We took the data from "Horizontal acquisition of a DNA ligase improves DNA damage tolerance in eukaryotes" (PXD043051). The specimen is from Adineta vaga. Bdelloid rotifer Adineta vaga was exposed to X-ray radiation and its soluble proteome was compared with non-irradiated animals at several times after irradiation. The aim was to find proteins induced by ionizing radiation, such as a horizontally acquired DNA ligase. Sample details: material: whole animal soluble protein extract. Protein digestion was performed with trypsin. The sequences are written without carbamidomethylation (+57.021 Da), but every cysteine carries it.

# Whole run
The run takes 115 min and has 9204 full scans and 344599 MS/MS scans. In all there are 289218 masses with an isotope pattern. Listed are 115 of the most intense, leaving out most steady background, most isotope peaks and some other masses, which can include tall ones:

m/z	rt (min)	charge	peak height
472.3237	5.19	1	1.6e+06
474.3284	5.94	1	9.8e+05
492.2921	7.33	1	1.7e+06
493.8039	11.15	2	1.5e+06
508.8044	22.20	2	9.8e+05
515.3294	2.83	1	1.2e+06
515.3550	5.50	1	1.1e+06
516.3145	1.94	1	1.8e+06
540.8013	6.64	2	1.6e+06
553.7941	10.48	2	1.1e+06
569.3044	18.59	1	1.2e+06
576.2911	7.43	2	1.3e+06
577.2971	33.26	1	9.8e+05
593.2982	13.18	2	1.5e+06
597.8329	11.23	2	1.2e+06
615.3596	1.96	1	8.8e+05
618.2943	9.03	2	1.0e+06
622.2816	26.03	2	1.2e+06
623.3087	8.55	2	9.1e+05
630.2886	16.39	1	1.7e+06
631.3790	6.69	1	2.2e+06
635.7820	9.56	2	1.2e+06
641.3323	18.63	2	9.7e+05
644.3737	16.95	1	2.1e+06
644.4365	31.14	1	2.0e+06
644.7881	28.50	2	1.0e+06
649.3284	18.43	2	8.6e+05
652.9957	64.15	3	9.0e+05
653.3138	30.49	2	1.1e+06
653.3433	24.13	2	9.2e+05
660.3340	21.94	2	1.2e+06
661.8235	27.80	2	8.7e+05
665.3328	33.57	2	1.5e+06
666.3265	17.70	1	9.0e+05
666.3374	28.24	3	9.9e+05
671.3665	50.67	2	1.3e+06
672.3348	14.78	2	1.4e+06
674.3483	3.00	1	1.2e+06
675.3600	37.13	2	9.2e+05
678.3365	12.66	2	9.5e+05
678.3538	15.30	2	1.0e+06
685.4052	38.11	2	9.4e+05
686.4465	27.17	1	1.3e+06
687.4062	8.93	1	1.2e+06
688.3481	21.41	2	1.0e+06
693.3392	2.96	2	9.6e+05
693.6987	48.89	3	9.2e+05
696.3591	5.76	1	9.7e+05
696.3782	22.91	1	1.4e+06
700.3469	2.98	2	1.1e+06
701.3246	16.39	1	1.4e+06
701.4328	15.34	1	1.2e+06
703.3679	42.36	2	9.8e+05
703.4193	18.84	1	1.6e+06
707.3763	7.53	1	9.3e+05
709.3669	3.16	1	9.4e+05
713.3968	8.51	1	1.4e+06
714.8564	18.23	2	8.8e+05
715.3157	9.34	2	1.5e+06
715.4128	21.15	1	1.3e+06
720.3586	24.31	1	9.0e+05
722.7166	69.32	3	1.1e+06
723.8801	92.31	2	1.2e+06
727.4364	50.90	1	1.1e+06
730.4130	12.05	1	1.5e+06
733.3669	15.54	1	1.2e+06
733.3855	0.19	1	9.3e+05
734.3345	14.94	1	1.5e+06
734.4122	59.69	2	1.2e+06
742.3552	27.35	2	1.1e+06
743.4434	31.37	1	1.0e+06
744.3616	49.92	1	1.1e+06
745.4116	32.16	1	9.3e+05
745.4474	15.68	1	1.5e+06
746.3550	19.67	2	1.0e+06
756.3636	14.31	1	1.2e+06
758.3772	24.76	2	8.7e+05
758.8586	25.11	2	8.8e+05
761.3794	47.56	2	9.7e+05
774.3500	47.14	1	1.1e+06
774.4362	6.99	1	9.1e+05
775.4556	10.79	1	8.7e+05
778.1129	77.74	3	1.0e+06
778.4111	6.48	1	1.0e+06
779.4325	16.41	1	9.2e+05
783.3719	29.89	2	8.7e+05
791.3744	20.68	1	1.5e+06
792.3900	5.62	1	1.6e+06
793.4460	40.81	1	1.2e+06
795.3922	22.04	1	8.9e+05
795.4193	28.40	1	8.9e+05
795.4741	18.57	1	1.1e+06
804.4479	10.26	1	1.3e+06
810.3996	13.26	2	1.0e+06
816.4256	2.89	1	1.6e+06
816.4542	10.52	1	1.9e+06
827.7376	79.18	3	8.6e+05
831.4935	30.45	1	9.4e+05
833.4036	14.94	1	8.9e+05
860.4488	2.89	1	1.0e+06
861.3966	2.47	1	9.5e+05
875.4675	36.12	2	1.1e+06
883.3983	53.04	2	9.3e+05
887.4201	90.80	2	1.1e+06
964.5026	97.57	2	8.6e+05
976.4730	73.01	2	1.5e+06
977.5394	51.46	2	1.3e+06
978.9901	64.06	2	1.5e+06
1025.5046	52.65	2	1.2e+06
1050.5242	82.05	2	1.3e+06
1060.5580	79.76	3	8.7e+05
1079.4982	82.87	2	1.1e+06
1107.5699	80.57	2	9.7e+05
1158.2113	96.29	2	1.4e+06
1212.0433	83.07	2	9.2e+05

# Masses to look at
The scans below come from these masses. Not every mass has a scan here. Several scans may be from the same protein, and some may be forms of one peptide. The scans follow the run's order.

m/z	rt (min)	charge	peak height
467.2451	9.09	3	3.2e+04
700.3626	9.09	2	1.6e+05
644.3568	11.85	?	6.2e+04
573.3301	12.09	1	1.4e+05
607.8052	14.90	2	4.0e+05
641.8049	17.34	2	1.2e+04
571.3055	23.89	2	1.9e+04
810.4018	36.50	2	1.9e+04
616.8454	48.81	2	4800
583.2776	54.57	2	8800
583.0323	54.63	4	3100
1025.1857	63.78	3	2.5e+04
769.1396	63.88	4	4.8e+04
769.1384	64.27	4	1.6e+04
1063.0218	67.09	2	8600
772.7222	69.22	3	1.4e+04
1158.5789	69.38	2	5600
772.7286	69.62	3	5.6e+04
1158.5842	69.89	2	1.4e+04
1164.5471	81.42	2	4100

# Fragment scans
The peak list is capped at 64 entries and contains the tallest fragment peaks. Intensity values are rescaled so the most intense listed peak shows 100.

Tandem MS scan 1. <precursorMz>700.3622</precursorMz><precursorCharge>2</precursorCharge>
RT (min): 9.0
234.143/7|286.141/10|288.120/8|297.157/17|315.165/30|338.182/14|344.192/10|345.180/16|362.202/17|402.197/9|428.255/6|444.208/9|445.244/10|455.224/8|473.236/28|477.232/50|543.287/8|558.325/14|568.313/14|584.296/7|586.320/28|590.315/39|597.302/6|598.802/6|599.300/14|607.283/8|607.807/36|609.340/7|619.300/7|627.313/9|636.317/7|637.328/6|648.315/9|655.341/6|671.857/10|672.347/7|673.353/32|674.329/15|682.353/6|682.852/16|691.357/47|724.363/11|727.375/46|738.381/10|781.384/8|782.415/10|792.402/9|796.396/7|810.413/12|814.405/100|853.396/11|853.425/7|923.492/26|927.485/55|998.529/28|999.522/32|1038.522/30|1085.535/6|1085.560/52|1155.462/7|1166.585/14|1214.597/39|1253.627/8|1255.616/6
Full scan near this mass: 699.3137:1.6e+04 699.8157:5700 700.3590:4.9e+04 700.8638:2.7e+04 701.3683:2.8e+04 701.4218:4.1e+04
Best match: not identified

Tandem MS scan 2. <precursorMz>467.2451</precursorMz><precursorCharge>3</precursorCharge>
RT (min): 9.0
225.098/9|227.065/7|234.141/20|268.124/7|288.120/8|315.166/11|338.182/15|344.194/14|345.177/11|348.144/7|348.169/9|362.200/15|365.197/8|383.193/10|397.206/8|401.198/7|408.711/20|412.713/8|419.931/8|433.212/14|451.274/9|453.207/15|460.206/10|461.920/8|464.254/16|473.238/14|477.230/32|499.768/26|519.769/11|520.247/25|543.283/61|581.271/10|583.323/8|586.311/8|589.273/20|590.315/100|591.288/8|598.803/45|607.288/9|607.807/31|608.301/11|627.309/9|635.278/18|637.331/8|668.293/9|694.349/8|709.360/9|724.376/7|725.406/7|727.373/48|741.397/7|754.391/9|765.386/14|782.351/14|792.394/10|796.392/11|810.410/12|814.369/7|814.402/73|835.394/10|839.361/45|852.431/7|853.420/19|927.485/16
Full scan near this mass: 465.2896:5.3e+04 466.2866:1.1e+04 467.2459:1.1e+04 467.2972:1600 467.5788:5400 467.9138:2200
Best match: not identified

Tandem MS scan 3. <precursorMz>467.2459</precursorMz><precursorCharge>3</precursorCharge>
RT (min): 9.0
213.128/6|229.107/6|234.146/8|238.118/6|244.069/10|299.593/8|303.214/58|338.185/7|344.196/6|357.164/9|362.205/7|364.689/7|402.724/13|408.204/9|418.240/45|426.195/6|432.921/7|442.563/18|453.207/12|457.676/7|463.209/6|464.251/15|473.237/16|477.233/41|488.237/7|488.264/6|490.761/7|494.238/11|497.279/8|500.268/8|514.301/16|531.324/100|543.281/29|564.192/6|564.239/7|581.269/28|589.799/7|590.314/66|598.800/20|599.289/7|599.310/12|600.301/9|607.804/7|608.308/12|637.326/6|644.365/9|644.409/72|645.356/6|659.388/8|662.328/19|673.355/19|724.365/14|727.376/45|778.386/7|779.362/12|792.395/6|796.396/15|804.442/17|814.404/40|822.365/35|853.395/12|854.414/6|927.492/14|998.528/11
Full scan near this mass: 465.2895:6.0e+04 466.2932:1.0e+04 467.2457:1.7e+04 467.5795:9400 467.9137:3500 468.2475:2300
Best match: no confident match

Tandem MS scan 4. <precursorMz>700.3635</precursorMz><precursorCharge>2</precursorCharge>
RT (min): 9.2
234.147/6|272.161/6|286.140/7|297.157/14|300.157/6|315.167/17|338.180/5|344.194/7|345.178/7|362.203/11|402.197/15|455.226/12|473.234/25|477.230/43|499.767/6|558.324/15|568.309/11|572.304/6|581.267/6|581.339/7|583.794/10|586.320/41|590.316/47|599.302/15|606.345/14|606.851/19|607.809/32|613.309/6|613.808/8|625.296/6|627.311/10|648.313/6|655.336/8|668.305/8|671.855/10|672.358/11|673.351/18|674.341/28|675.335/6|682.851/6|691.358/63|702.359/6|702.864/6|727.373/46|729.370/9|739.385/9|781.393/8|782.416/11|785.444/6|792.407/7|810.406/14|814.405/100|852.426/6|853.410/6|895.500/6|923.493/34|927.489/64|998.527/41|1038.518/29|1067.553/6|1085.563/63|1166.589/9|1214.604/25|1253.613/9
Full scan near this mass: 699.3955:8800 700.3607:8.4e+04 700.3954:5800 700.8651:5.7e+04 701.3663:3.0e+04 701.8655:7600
Best match: none found

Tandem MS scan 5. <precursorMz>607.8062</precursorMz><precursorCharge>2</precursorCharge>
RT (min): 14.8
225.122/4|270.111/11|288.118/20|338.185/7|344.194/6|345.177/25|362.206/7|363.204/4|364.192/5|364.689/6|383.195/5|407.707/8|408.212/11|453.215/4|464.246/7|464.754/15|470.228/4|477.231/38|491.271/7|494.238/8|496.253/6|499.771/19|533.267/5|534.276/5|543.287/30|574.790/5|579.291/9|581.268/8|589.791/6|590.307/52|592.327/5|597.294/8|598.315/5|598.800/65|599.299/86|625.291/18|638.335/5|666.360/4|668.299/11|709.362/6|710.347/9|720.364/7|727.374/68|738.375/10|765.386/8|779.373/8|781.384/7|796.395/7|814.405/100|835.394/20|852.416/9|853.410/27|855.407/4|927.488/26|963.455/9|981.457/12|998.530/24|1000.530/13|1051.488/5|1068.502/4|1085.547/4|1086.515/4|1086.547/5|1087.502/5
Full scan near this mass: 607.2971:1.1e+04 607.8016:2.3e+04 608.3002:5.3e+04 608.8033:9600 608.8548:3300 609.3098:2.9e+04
Best match: not identified

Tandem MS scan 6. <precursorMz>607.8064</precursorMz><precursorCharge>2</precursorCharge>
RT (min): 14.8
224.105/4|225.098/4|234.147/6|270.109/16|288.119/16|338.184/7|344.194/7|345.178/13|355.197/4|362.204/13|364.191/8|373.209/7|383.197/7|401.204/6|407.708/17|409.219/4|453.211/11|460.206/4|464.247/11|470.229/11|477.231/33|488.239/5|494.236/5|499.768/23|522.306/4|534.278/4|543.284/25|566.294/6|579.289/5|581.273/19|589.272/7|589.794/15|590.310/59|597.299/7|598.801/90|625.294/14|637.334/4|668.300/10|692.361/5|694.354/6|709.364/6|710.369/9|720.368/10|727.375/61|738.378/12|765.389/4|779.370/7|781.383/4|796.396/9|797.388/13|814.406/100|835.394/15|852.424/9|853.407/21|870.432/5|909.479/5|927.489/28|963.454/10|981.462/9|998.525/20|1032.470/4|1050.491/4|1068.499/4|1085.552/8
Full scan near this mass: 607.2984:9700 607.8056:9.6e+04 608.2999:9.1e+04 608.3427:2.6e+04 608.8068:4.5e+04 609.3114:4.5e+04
Best match: no peptide assigned

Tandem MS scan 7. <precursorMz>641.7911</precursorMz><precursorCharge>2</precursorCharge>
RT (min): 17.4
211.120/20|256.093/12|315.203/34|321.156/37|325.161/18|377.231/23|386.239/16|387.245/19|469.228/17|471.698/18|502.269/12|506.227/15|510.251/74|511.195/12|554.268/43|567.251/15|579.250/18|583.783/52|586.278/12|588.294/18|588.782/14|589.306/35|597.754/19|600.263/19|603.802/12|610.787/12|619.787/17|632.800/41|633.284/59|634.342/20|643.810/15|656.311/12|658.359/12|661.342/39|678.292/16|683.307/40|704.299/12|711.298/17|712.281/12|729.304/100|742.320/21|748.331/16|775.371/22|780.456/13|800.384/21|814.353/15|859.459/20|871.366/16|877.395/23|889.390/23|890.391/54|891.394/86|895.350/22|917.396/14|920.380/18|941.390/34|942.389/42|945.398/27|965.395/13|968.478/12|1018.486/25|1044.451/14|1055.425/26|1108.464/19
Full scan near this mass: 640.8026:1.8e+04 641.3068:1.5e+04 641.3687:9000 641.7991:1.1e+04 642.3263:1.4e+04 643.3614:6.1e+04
Best match: ARNPDEMMYR (99%)
Peak labels:
* 211.12 = b2-NH3
* 321.16 = y2-NH3
* 325.16 = b3-NH3
* 469.23 = y3
* 554.27 = b5
* 597.75 = y9-NH3++
* 600.26 = y4
* 633.28 = p-NH3++
* 683.31 = b6
* 711.30 = y5-H2O
* 712.28 = y5-NH3
* 729.30 = y5
* 814.35 = b7
* 917.40 = a8
* 941.39 = y7
* 945.40 = b8
* 1055.43 = y8
* 1108.46 = b9

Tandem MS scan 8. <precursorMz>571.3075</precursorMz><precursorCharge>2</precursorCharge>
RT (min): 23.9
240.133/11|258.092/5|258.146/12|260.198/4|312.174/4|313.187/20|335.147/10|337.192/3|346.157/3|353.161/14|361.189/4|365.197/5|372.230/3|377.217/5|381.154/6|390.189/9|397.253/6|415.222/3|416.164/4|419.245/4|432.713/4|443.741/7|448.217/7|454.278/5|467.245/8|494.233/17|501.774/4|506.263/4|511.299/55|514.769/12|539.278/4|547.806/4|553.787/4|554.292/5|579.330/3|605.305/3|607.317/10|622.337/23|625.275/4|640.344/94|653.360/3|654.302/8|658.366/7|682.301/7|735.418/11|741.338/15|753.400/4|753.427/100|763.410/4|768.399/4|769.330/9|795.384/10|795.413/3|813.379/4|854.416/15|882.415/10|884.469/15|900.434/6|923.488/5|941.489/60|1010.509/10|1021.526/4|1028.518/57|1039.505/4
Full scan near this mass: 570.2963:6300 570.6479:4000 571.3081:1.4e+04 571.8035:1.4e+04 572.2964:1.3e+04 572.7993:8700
Best match: LSGMIEGGHLK (99%)
Peak labels:
* 240.13 = b3-H2O
* 258.15 = b3
* 260.20 = y2
* 377.22 = y7++
* 381.15 = internal-EGGH
* 397.25 = y3
* 454.28 = y4
* 511.30 = y5
* 514.77 = y10++
* 622.34 = y6-H2O
* 640.34 = y6
* 735.42 = y7-H2O
* 753.43 = y7
* 854.42 = a9
* 882.42 = b9
* 884.47 = y8
* 923.49 = y9-H2O
* 941.49 = y9
* 1010.51 = y10-H2O
* 1028.52 = y10

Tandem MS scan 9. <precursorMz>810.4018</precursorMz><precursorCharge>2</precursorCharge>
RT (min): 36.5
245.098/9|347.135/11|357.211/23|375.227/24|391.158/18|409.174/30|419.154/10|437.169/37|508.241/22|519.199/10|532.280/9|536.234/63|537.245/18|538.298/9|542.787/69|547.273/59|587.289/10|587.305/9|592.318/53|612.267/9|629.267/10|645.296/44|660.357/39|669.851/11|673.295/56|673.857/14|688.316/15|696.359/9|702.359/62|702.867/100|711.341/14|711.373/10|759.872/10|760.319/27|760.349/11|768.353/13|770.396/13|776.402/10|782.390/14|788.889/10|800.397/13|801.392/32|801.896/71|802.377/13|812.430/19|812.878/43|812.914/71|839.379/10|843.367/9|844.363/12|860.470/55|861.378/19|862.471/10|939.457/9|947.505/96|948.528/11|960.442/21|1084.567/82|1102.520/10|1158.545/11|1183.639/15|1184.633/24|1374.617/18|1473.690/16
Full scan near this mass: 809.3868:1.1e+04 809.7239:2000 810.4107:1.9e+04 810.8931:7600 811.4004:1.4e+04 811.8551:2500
Best match: TDGYVHSTVLGDEVK (99%)
Peak labels:
* 357.21 = y3-H2O
* 375.23 = y3
* 409.17 = a4
* 419.15 = b4-H2O
* 437.17 = b4
* 508.24 = a5
* 536.23 = b5
* 542.79 = y10++
* 547.27 = y5
* 592.32 = y11++
* 645.30 = a6
* 660.36 = y6
* 673.30 = b6
* 673.86 = y12++
* 702.36 = y13++
* 702.87 = y13++ isotope
* 759.87 = y14++
* 760.32 = b7
* 801.39 = p-H2O++
* 801.90 = p-NH3++
* 843.37 = b8-H2O
* 860.47 = y8
* 861.38 = b8
* 947.51 = y9
* 960.44 = b9
* 1084.57 = y10
* 1183.64 = y11
* 1374.62 = b13
* 1473.69 = b14

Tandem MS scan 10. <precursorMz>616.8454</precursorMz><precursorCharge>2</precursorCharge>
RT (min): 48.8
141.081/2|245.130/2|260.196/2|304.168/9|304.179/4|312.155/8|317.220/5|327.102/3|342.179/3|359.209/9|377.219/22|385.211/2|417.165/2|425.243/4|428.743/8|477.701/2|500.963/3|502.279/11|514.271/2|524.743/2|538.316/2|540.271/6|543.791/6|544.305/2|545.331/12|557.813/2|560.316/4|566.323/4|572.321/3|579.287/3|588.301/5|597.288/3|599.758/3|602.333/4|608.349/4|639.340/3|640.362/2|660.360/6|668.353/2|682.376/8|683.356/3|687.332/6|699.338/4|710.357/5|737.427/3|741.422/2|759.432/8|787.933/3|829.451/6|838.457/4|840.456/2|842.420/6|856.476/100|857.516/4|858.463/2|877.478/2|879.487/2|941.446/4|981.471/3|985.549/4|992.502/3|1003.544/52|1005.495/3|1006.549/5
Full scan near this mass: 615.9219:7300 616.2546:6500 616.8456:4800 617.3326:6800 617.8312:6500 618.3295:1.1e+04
Best match: unassigned

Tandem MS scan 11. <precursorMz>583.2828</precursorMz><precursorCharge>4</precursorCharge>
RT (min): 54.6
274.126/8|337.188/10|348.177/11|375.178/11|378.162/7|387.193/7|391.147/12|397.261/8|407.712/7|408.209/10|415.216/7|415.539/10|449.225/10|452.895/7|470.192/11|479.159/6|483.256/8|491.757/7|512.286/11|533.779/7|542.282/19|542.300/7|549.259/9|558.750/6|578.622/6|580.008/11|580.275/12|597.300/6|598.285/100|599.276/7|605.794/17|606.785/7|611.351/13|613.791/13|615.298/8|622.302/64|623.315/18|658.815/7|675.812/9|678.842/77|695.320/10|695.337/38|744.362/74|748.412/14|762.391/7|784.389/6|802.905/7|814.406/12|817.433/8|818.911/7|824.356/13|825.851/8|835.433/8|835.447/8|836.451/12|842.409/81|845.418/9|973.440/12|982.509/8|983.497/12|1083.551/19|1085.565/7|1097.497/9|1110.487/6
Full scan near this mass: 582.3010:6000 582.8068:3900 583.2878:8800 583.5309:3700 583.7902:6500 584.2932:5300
Best match: KPEQDPFMLCTFSHVDHLK as its M+1 isotope (99%)
Peak labels:
* 337.19 = b3-H2O
* 348.18 = b6++
* 397.26 = y3
* 452.90 = y11+++
* 470.19 = internal-PEQD
* 483.26 = b4
* 491.76 = y8++
* 512.29 = y4
* 533.78 = y9-NH3++
* 542.28 = y9++
* 580.28 = b5-H2O
* 598.29 = b5
* 611.35 = y5
* 613.79 = y10-NH3++
* 622.30 = y10++
* 678.84 = y11++
* 695.34 = b6
* 744.36 = y12++
* 748.41 = y6
* 814.41 = a7
* 817.43 = y7-H2O
* 835.45 = y7
* 836.45 = y7 isotope
* 842.41 = b7
* 973.44 = b8
* 982.51 = y8
* 1083.55 = y9

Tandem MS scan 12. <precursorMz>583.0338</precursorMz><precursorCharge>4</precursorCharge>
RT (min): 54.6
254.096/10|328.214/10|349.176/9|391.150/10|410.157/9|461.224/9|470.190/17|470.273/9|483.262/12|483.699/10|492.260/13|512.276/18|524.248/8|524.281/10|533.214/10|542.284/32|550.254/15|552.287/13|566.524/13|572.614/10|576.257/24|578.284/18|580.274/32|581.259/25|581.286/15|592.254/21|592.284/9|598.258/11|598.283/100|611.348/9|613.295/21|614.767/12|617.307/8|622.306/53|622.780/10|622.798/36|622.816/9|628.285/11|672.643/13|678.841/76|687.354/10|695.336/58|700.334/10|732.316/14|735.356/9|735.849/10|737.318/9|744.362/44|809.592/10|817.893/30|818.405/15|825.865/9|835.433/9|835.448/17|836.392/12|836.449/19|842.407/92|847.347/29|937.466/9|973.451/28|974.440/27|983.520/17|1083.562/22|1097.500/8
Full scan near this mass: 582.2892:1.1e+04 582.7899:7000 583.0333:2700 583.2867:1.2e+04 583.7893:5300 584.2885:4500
Best match: KPEQDPFMLCTFSHVDHLK (99%)
Peak labels:
* 470.19 = internal-PEQD
* 483.26 = b4
* 512.28 = y4
* 542.28 = y9++
* 580.27 = b5-H2O
* 581.26 = b5-NH3
* 598.28 = b5
* 611.35 = y5
* 613.30 = y10-H2O++
* 614.77 = b10-H2O++
* 622.31 = y10++
* 678.84 = y11++
* 695.34 = b6
* 735.36 = y12-H2O++
* 735.85 = y12-NH3++
* 744.36 = y12++
* 817.89 = y13++
* 818.41 = y7-NH3
* 835.45 = y7
* 842.41 = b7
* 973.45 = b8
* 1083.56 = y9

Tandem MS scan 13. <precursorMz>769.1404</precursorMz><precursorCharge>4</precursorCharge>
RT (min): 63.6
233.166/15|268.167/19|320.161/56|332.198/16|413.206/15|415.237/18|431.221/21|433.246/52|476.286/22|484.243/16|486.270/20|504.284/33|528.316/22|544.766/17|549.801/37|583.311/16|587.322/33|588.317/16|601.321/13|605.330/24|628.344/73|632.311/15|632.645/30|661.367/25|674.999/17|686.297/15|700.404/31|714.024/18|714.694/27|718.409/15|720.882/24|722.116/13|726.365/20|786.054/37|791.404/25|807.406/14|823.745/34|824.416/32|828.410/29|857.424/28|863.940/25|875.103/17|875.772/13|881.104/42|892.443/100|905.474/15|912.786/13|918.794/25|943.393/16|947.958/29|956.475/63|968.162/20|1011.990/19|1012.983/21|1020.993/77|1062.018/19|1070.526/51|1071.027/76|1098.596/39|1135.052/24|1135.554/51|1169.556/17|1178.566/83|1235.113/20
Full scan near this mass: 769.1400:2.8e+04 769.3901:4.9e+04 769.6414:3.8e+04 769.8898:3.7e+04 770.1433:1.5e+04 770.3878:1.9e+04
Best match: no reliable match

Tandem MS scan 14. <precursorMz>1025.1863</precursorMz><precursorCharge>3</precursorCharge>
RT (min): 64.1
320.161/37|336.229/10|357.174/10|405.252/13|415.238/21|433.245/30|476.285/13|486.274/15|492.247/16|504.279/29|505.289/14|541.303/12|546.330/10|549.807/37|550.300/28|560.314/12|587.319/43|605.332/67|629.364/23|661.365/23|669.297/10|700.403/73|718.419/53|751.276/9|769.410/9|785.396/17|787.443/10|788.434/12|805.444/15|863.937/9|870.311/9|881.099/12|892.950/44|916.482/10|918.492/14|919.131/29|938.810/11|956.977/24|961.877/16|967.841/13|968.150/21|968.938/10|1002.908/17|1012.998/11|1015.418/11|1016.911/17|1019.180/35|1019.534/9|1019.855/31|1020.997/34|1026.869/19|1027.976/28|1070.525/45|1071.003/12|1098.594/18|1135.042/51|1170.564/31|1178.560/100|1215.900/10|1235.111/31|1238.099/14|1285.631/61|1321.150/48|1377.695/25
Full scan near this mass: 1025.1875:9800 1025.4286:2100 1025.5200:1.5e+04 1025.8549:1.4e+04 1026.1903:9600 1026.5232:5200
Best match: unknown

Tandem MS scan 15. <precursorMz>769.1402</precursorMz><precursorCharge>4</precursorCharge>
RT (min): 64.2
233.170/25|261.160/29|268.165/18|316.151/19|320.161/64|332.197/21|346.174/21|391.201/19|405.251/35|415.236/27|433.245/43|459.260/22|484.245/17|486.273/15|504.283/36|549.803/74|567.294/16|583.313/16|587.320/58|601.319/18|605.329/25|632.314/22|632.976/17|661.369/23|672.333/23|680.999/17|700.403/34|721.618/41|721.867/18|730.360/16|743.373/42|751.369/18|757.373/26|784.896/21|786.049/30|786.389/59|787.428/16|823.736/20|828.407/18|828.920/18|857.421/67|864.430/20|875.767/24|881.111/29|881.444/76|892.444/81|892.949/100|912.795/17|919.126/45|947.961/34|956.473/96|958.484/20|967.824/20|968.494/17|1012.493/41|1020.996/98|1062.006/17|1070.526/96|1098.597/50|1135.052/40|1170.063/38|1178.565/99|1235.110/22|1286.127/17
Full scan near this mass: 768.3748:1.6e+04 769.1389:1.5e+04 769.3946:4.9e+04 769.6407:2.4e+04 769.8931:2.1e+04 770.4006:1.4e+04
Best match: unknown

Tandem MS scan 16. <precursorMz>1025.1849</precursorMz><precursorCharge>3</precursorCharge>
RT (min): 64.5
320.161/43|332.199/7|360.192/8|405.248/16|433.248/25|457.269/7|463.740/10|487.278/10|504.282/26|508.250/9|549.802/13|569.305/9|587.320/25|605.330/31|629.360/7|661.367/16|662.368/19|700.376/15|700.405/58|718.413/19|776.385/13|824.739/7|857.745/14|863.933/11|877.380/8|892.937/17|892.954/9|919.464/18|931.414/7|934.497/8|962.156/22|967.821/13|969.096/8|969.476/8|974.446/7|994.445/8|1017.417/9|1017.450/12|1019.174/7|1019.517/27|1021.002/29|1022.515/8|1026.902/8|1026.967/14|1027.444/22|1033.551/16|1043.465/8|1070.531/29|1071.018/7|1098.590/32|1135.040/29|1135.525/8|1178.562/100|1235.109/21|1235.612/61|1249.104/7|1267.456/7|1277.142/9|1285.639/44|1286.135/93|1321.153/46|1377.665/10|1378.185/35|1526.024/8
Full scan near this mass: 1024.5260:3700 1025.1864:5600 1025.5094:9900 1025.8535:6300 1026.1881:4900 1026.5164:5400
Best match: unassigned

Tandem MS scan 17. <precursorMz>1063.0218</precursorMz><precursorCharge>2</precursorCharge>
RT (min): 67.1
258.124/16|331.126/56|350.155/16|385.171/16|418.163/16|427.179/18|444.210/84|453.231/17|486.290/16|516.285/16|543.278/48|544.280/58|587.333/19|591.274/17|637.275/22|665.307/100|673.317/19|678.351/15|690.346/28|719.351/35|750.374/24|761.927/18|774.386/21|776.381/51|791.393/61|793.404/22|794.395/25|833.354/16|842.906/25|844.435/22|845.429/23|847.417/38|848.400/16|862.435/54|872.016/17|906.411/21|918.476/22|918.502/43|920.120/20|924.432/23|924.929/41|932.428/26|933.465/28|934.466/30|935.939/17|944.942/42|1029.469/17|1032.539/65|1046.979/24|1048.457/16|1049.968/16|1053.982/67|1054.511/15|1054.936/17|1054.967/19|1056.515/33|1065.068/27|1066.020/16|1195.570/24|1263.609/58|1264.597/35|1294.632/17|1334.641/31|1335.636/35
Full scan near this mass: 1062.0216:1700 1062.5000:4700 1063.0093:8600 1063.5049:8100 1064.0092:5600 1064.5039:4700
Best match: SNEIVFTAACNPAYTEIPK (99%)
Peak labels:
* 331.13 = b3
* 427.18 = b4-NH3
* 444.21 = b4
* 486.29 = y4
* 543.28 = b5
* 587.33 = y5
* 673.32 = b6-NH3
* 690.35 = b6
* 791.39 = b7
* 862.44 = b8
* 918.50 = y8
* 933.47 = b9
* 934.47 = b9 isotope
* 1032.54 = y9
* 1054.51 = p-NH3++
* 1263.61 = y11
* 1334.64 = y12
* 1335.64 = y12 isotope

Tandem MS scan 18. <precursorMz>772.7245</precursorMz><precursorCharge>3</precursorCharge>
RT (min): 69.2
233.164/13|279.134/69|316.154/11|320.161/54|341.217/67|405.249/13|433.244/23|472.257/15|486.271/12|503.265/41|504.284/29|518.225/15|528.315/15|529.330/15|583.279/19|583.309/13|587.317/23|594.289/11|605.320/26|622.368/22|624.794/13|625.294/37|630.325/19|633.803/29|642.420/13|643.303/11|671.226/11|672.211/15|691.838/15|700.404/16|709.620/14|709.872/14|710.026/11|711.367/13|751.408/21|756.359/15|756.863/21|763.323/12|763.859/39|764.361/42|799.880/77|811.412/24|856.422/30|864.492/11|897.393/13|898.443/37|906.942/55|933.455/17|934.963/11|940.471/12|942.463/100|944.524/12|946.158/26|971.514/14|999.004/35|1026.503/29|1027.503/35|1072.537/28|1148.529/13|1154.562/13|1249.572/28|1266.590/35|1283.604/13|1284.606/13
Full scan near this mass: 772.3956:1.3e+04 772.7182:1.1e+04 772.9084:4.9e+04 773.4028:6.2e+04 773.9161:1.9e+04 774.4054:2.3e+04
Best match: no reliable match

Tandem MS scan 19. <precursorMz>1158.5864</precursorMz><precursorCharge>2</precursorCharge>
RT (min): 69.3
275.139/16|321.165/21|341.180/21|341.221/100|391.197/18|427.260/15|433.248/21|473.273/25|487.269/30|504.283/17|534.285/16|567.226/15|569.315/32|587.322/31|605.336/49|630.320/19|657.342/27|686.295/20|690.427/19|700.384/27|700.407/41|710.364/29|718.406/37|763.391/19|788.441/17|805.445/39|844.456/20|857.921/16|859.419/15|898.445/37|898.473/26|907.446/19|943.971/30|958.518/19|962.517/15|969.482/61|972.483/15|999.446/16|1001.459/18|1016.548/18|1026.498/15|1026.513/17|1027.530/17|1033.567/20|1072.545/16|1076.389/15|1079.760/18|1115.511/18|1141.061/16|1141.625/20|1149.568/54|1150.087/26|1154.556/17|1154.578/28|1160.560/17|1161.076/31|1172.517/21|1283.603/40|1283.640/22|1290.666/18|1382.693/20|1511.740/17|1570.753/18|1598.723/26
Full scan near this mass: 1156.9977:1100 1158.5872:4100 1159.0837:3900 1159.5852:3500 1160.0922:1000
Best match: unknown

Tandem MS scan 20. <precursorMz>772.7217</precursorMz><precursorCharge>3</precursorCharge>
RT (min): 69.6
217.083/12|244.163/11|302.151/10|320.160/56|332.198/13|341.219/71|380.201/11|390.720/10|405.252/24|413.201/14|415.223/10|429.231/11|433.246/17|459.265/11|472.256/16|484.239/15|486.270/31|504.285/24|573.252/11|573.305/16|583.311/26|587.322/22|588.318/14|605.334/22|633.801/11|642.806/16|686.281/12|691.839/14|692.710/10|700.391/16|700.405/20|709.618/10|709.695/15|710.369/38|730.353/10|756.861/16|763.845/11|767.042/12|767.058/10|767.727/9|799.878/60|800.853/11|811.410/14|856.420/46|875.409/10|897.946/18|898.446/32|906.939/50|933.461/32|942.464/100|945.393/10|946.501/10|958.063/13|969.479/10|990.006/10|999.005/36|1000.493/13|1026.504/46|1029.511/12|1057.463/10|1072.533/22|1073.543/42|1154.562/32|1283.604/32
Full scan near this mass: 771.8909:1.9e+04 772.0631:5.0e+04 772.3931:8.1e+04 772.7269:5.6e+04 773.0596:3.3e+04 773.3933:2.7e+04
Best match: none found

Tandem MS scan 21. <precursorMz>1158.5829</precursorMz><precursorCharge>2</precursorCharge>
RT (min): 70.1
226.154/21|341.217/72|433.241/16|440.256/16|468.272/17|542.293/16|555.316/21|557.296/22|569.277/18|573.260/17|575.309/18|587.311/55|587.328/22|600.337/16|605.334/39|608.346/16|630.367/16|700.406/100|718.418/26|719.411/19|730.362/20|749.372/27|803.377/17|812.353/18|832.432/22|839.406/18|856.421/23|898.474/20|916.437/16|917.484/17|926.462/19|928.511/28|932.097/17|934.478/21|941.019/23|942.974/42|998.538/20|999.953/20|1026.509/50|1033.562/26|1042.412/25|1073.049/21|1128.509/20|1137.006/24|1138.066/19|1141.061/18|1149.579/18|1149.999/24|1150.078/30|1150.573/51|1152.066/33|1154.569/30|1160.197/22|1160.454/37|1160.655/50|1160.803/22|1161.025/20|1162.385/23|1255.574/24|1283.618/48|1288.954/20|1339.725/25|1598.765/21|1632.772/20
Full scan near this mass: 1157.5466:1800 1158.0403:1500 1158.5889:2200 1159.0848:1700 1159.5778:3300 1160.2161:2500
Best match: no reliable match

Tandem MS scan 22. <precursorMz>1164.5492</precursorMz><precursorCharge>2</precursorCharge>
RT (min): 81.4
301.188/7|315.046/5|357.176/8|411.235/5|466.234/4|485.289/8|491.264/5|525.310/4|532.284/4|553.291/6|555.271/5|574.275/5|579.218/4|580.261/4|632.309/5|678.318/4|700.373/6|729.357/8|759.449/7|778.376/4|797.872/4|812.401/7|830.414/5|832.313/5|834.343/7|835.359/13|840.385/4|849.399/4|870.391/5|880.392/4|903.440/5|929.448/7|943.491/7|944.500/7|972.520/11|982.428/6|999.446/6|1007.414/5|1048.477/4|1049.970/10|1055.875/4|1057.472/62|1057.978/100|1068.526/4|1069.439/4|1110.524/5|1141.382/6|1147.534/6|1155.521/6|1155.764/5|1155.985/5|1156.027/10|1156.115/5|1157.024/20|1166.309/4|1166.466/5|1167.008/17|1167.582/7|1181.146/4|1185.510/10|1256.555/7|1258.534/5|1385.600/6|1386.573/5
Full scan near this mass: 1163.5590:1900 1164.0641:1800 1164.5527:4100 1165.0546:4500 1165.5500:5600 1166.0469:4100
Best match: TIPSVAQMIEAGFFNCNVGDR as its M+2 isotope (30%); else TIPSVAQ[Deamidated]MIEAGFFNCNVGDR as its M+1 isotope (30%); else other (40%)
Either deamidation, or the instrument picked a heavier isotope.
Peak labels for the leading candidate:
* 834.34 = y7
* 870.39 = y15-H2O++
* 999.45 = y18-NH3++
* 1185.51 = y10
* 1256.56 = y11
* 1385.60 = y12

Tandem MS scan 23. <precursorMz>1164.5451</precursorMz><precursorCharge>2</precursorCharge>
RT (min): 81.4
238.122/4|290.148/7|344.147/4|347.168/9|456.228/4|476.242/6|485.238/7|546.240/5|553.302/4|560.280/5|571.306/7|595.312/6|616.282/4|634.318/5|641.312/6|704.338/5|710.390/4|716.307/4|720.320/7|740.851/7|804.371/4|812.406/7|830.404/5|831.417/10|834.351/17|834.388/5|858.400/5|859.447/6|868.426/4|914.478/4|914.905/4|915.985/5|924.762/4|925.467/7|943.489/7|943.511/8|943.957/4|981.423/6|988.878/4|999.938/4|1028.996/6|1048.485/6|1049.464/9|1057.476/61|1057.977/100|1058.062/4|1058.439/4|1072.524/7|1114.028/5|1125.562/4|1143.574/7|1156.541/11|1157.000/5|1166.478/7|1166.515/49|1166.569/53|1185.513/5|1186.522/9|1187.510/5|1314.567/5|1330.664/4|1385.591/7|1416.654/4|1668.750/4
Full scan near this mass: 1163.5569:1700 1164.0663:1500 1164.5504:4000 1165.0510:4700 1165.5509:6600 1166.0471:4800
Best match: TIPSVAQ[Deamidated]MIEAGFFNCNVGDR as its M+1 isotope (60%); else TIPSVAQMIEAGFFNCNVGDR as its M+2 isotope (10%); else other (30%)
Either deamidation, or the instrument picked a heavier isotope.
Peak labels for the leading candidate:
* 290.15 = y2
* 347.17 = y3
* 560.28 = y5
* 834.35 = y7
* 925.47 = b9-NH3
* 981.42 = y8
* 999.94 = y18-NH3++
* 1125.56 = b11-NH3
* 1185.51 = y10
* 1186.52 = y10 isotope
* 1385.59 = y12

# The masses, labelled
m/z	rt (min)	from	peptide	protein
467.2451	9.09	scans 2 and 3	unassigned	-
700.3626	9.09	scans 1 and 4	unassigned	-
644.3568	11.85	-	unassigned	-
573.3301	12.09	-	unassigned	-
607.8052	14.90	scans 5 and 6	unassigned	-
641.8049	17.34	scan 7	ARNPDEMMYR	tRNA (guanine(10)-N(2))-methyltransferase TRMT11 (A0A815LUD5)
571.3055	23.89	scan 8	LSGMIEGGHLK	Small ribosomal subunit protein mS23 (A0A814PFF1)
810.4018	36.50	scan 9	TDGYVHSTVLGDEVK	Small ribosomal subunit protein mS23 (A0A814PFF1)
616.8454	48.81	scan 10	unassigned	-
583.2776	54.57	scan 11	KPEQDPFMLCTFSHVDHLK as its M+1 isotope	tRNA (guanine(10)-N(2))-methyltransferase TRMT11 (A0A815LUD5)
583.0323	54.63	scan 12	KPEQDPFMLCTFSHVDHLK	tRNA (guanine(10)-N(2))-methyltransferase TRMT11 (A0A815LUD5)
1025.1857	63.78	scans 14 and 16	unassigned	-
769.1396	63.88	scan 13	unassigned	-
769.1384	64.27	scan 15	unassigned	-
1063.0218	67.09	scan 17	SNEIVFTAACNPAYTEIPK	tRNA (guanine(10)-N(2))-methyltransferase TRMT11 (A0A815LUD5)
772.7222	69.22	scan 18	unassigned	-
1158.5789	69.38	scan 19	unassigned	-
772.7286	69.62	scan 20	unassigned	-
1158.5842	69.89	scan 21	unassigned	-
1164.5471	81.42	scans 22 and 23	TIPSVAQ[Deamidated]MIEAGFFNCNVGDR as its M+1 isotope (uncertain)	tRNA (guanine(10)-N(2))-methyltransferase TRMT11 (A0A815LUD5), if the peptide is right

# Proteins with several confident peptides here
- Scans 7, 11, 12 and 17: 3 peptides of tRNA (guanine(10)-N(2))-methyltransferase TRMT11 (XAT740_LOCUS34648, A0A815LUD5, Adineta ricciae). These scans cover residues 277-295, 644-662 and 861-870 of its 1056 residues. Scans 22 and 23 may belong here too.
- Scans 8 and 9: 2 peptides of Small ribosomal subunit protein mS23 (EDS130_LOCUS21961, A0A814PFF1, Adineta ricciae). These scans cover residues 14-24 and 215-229 of its 317 residues.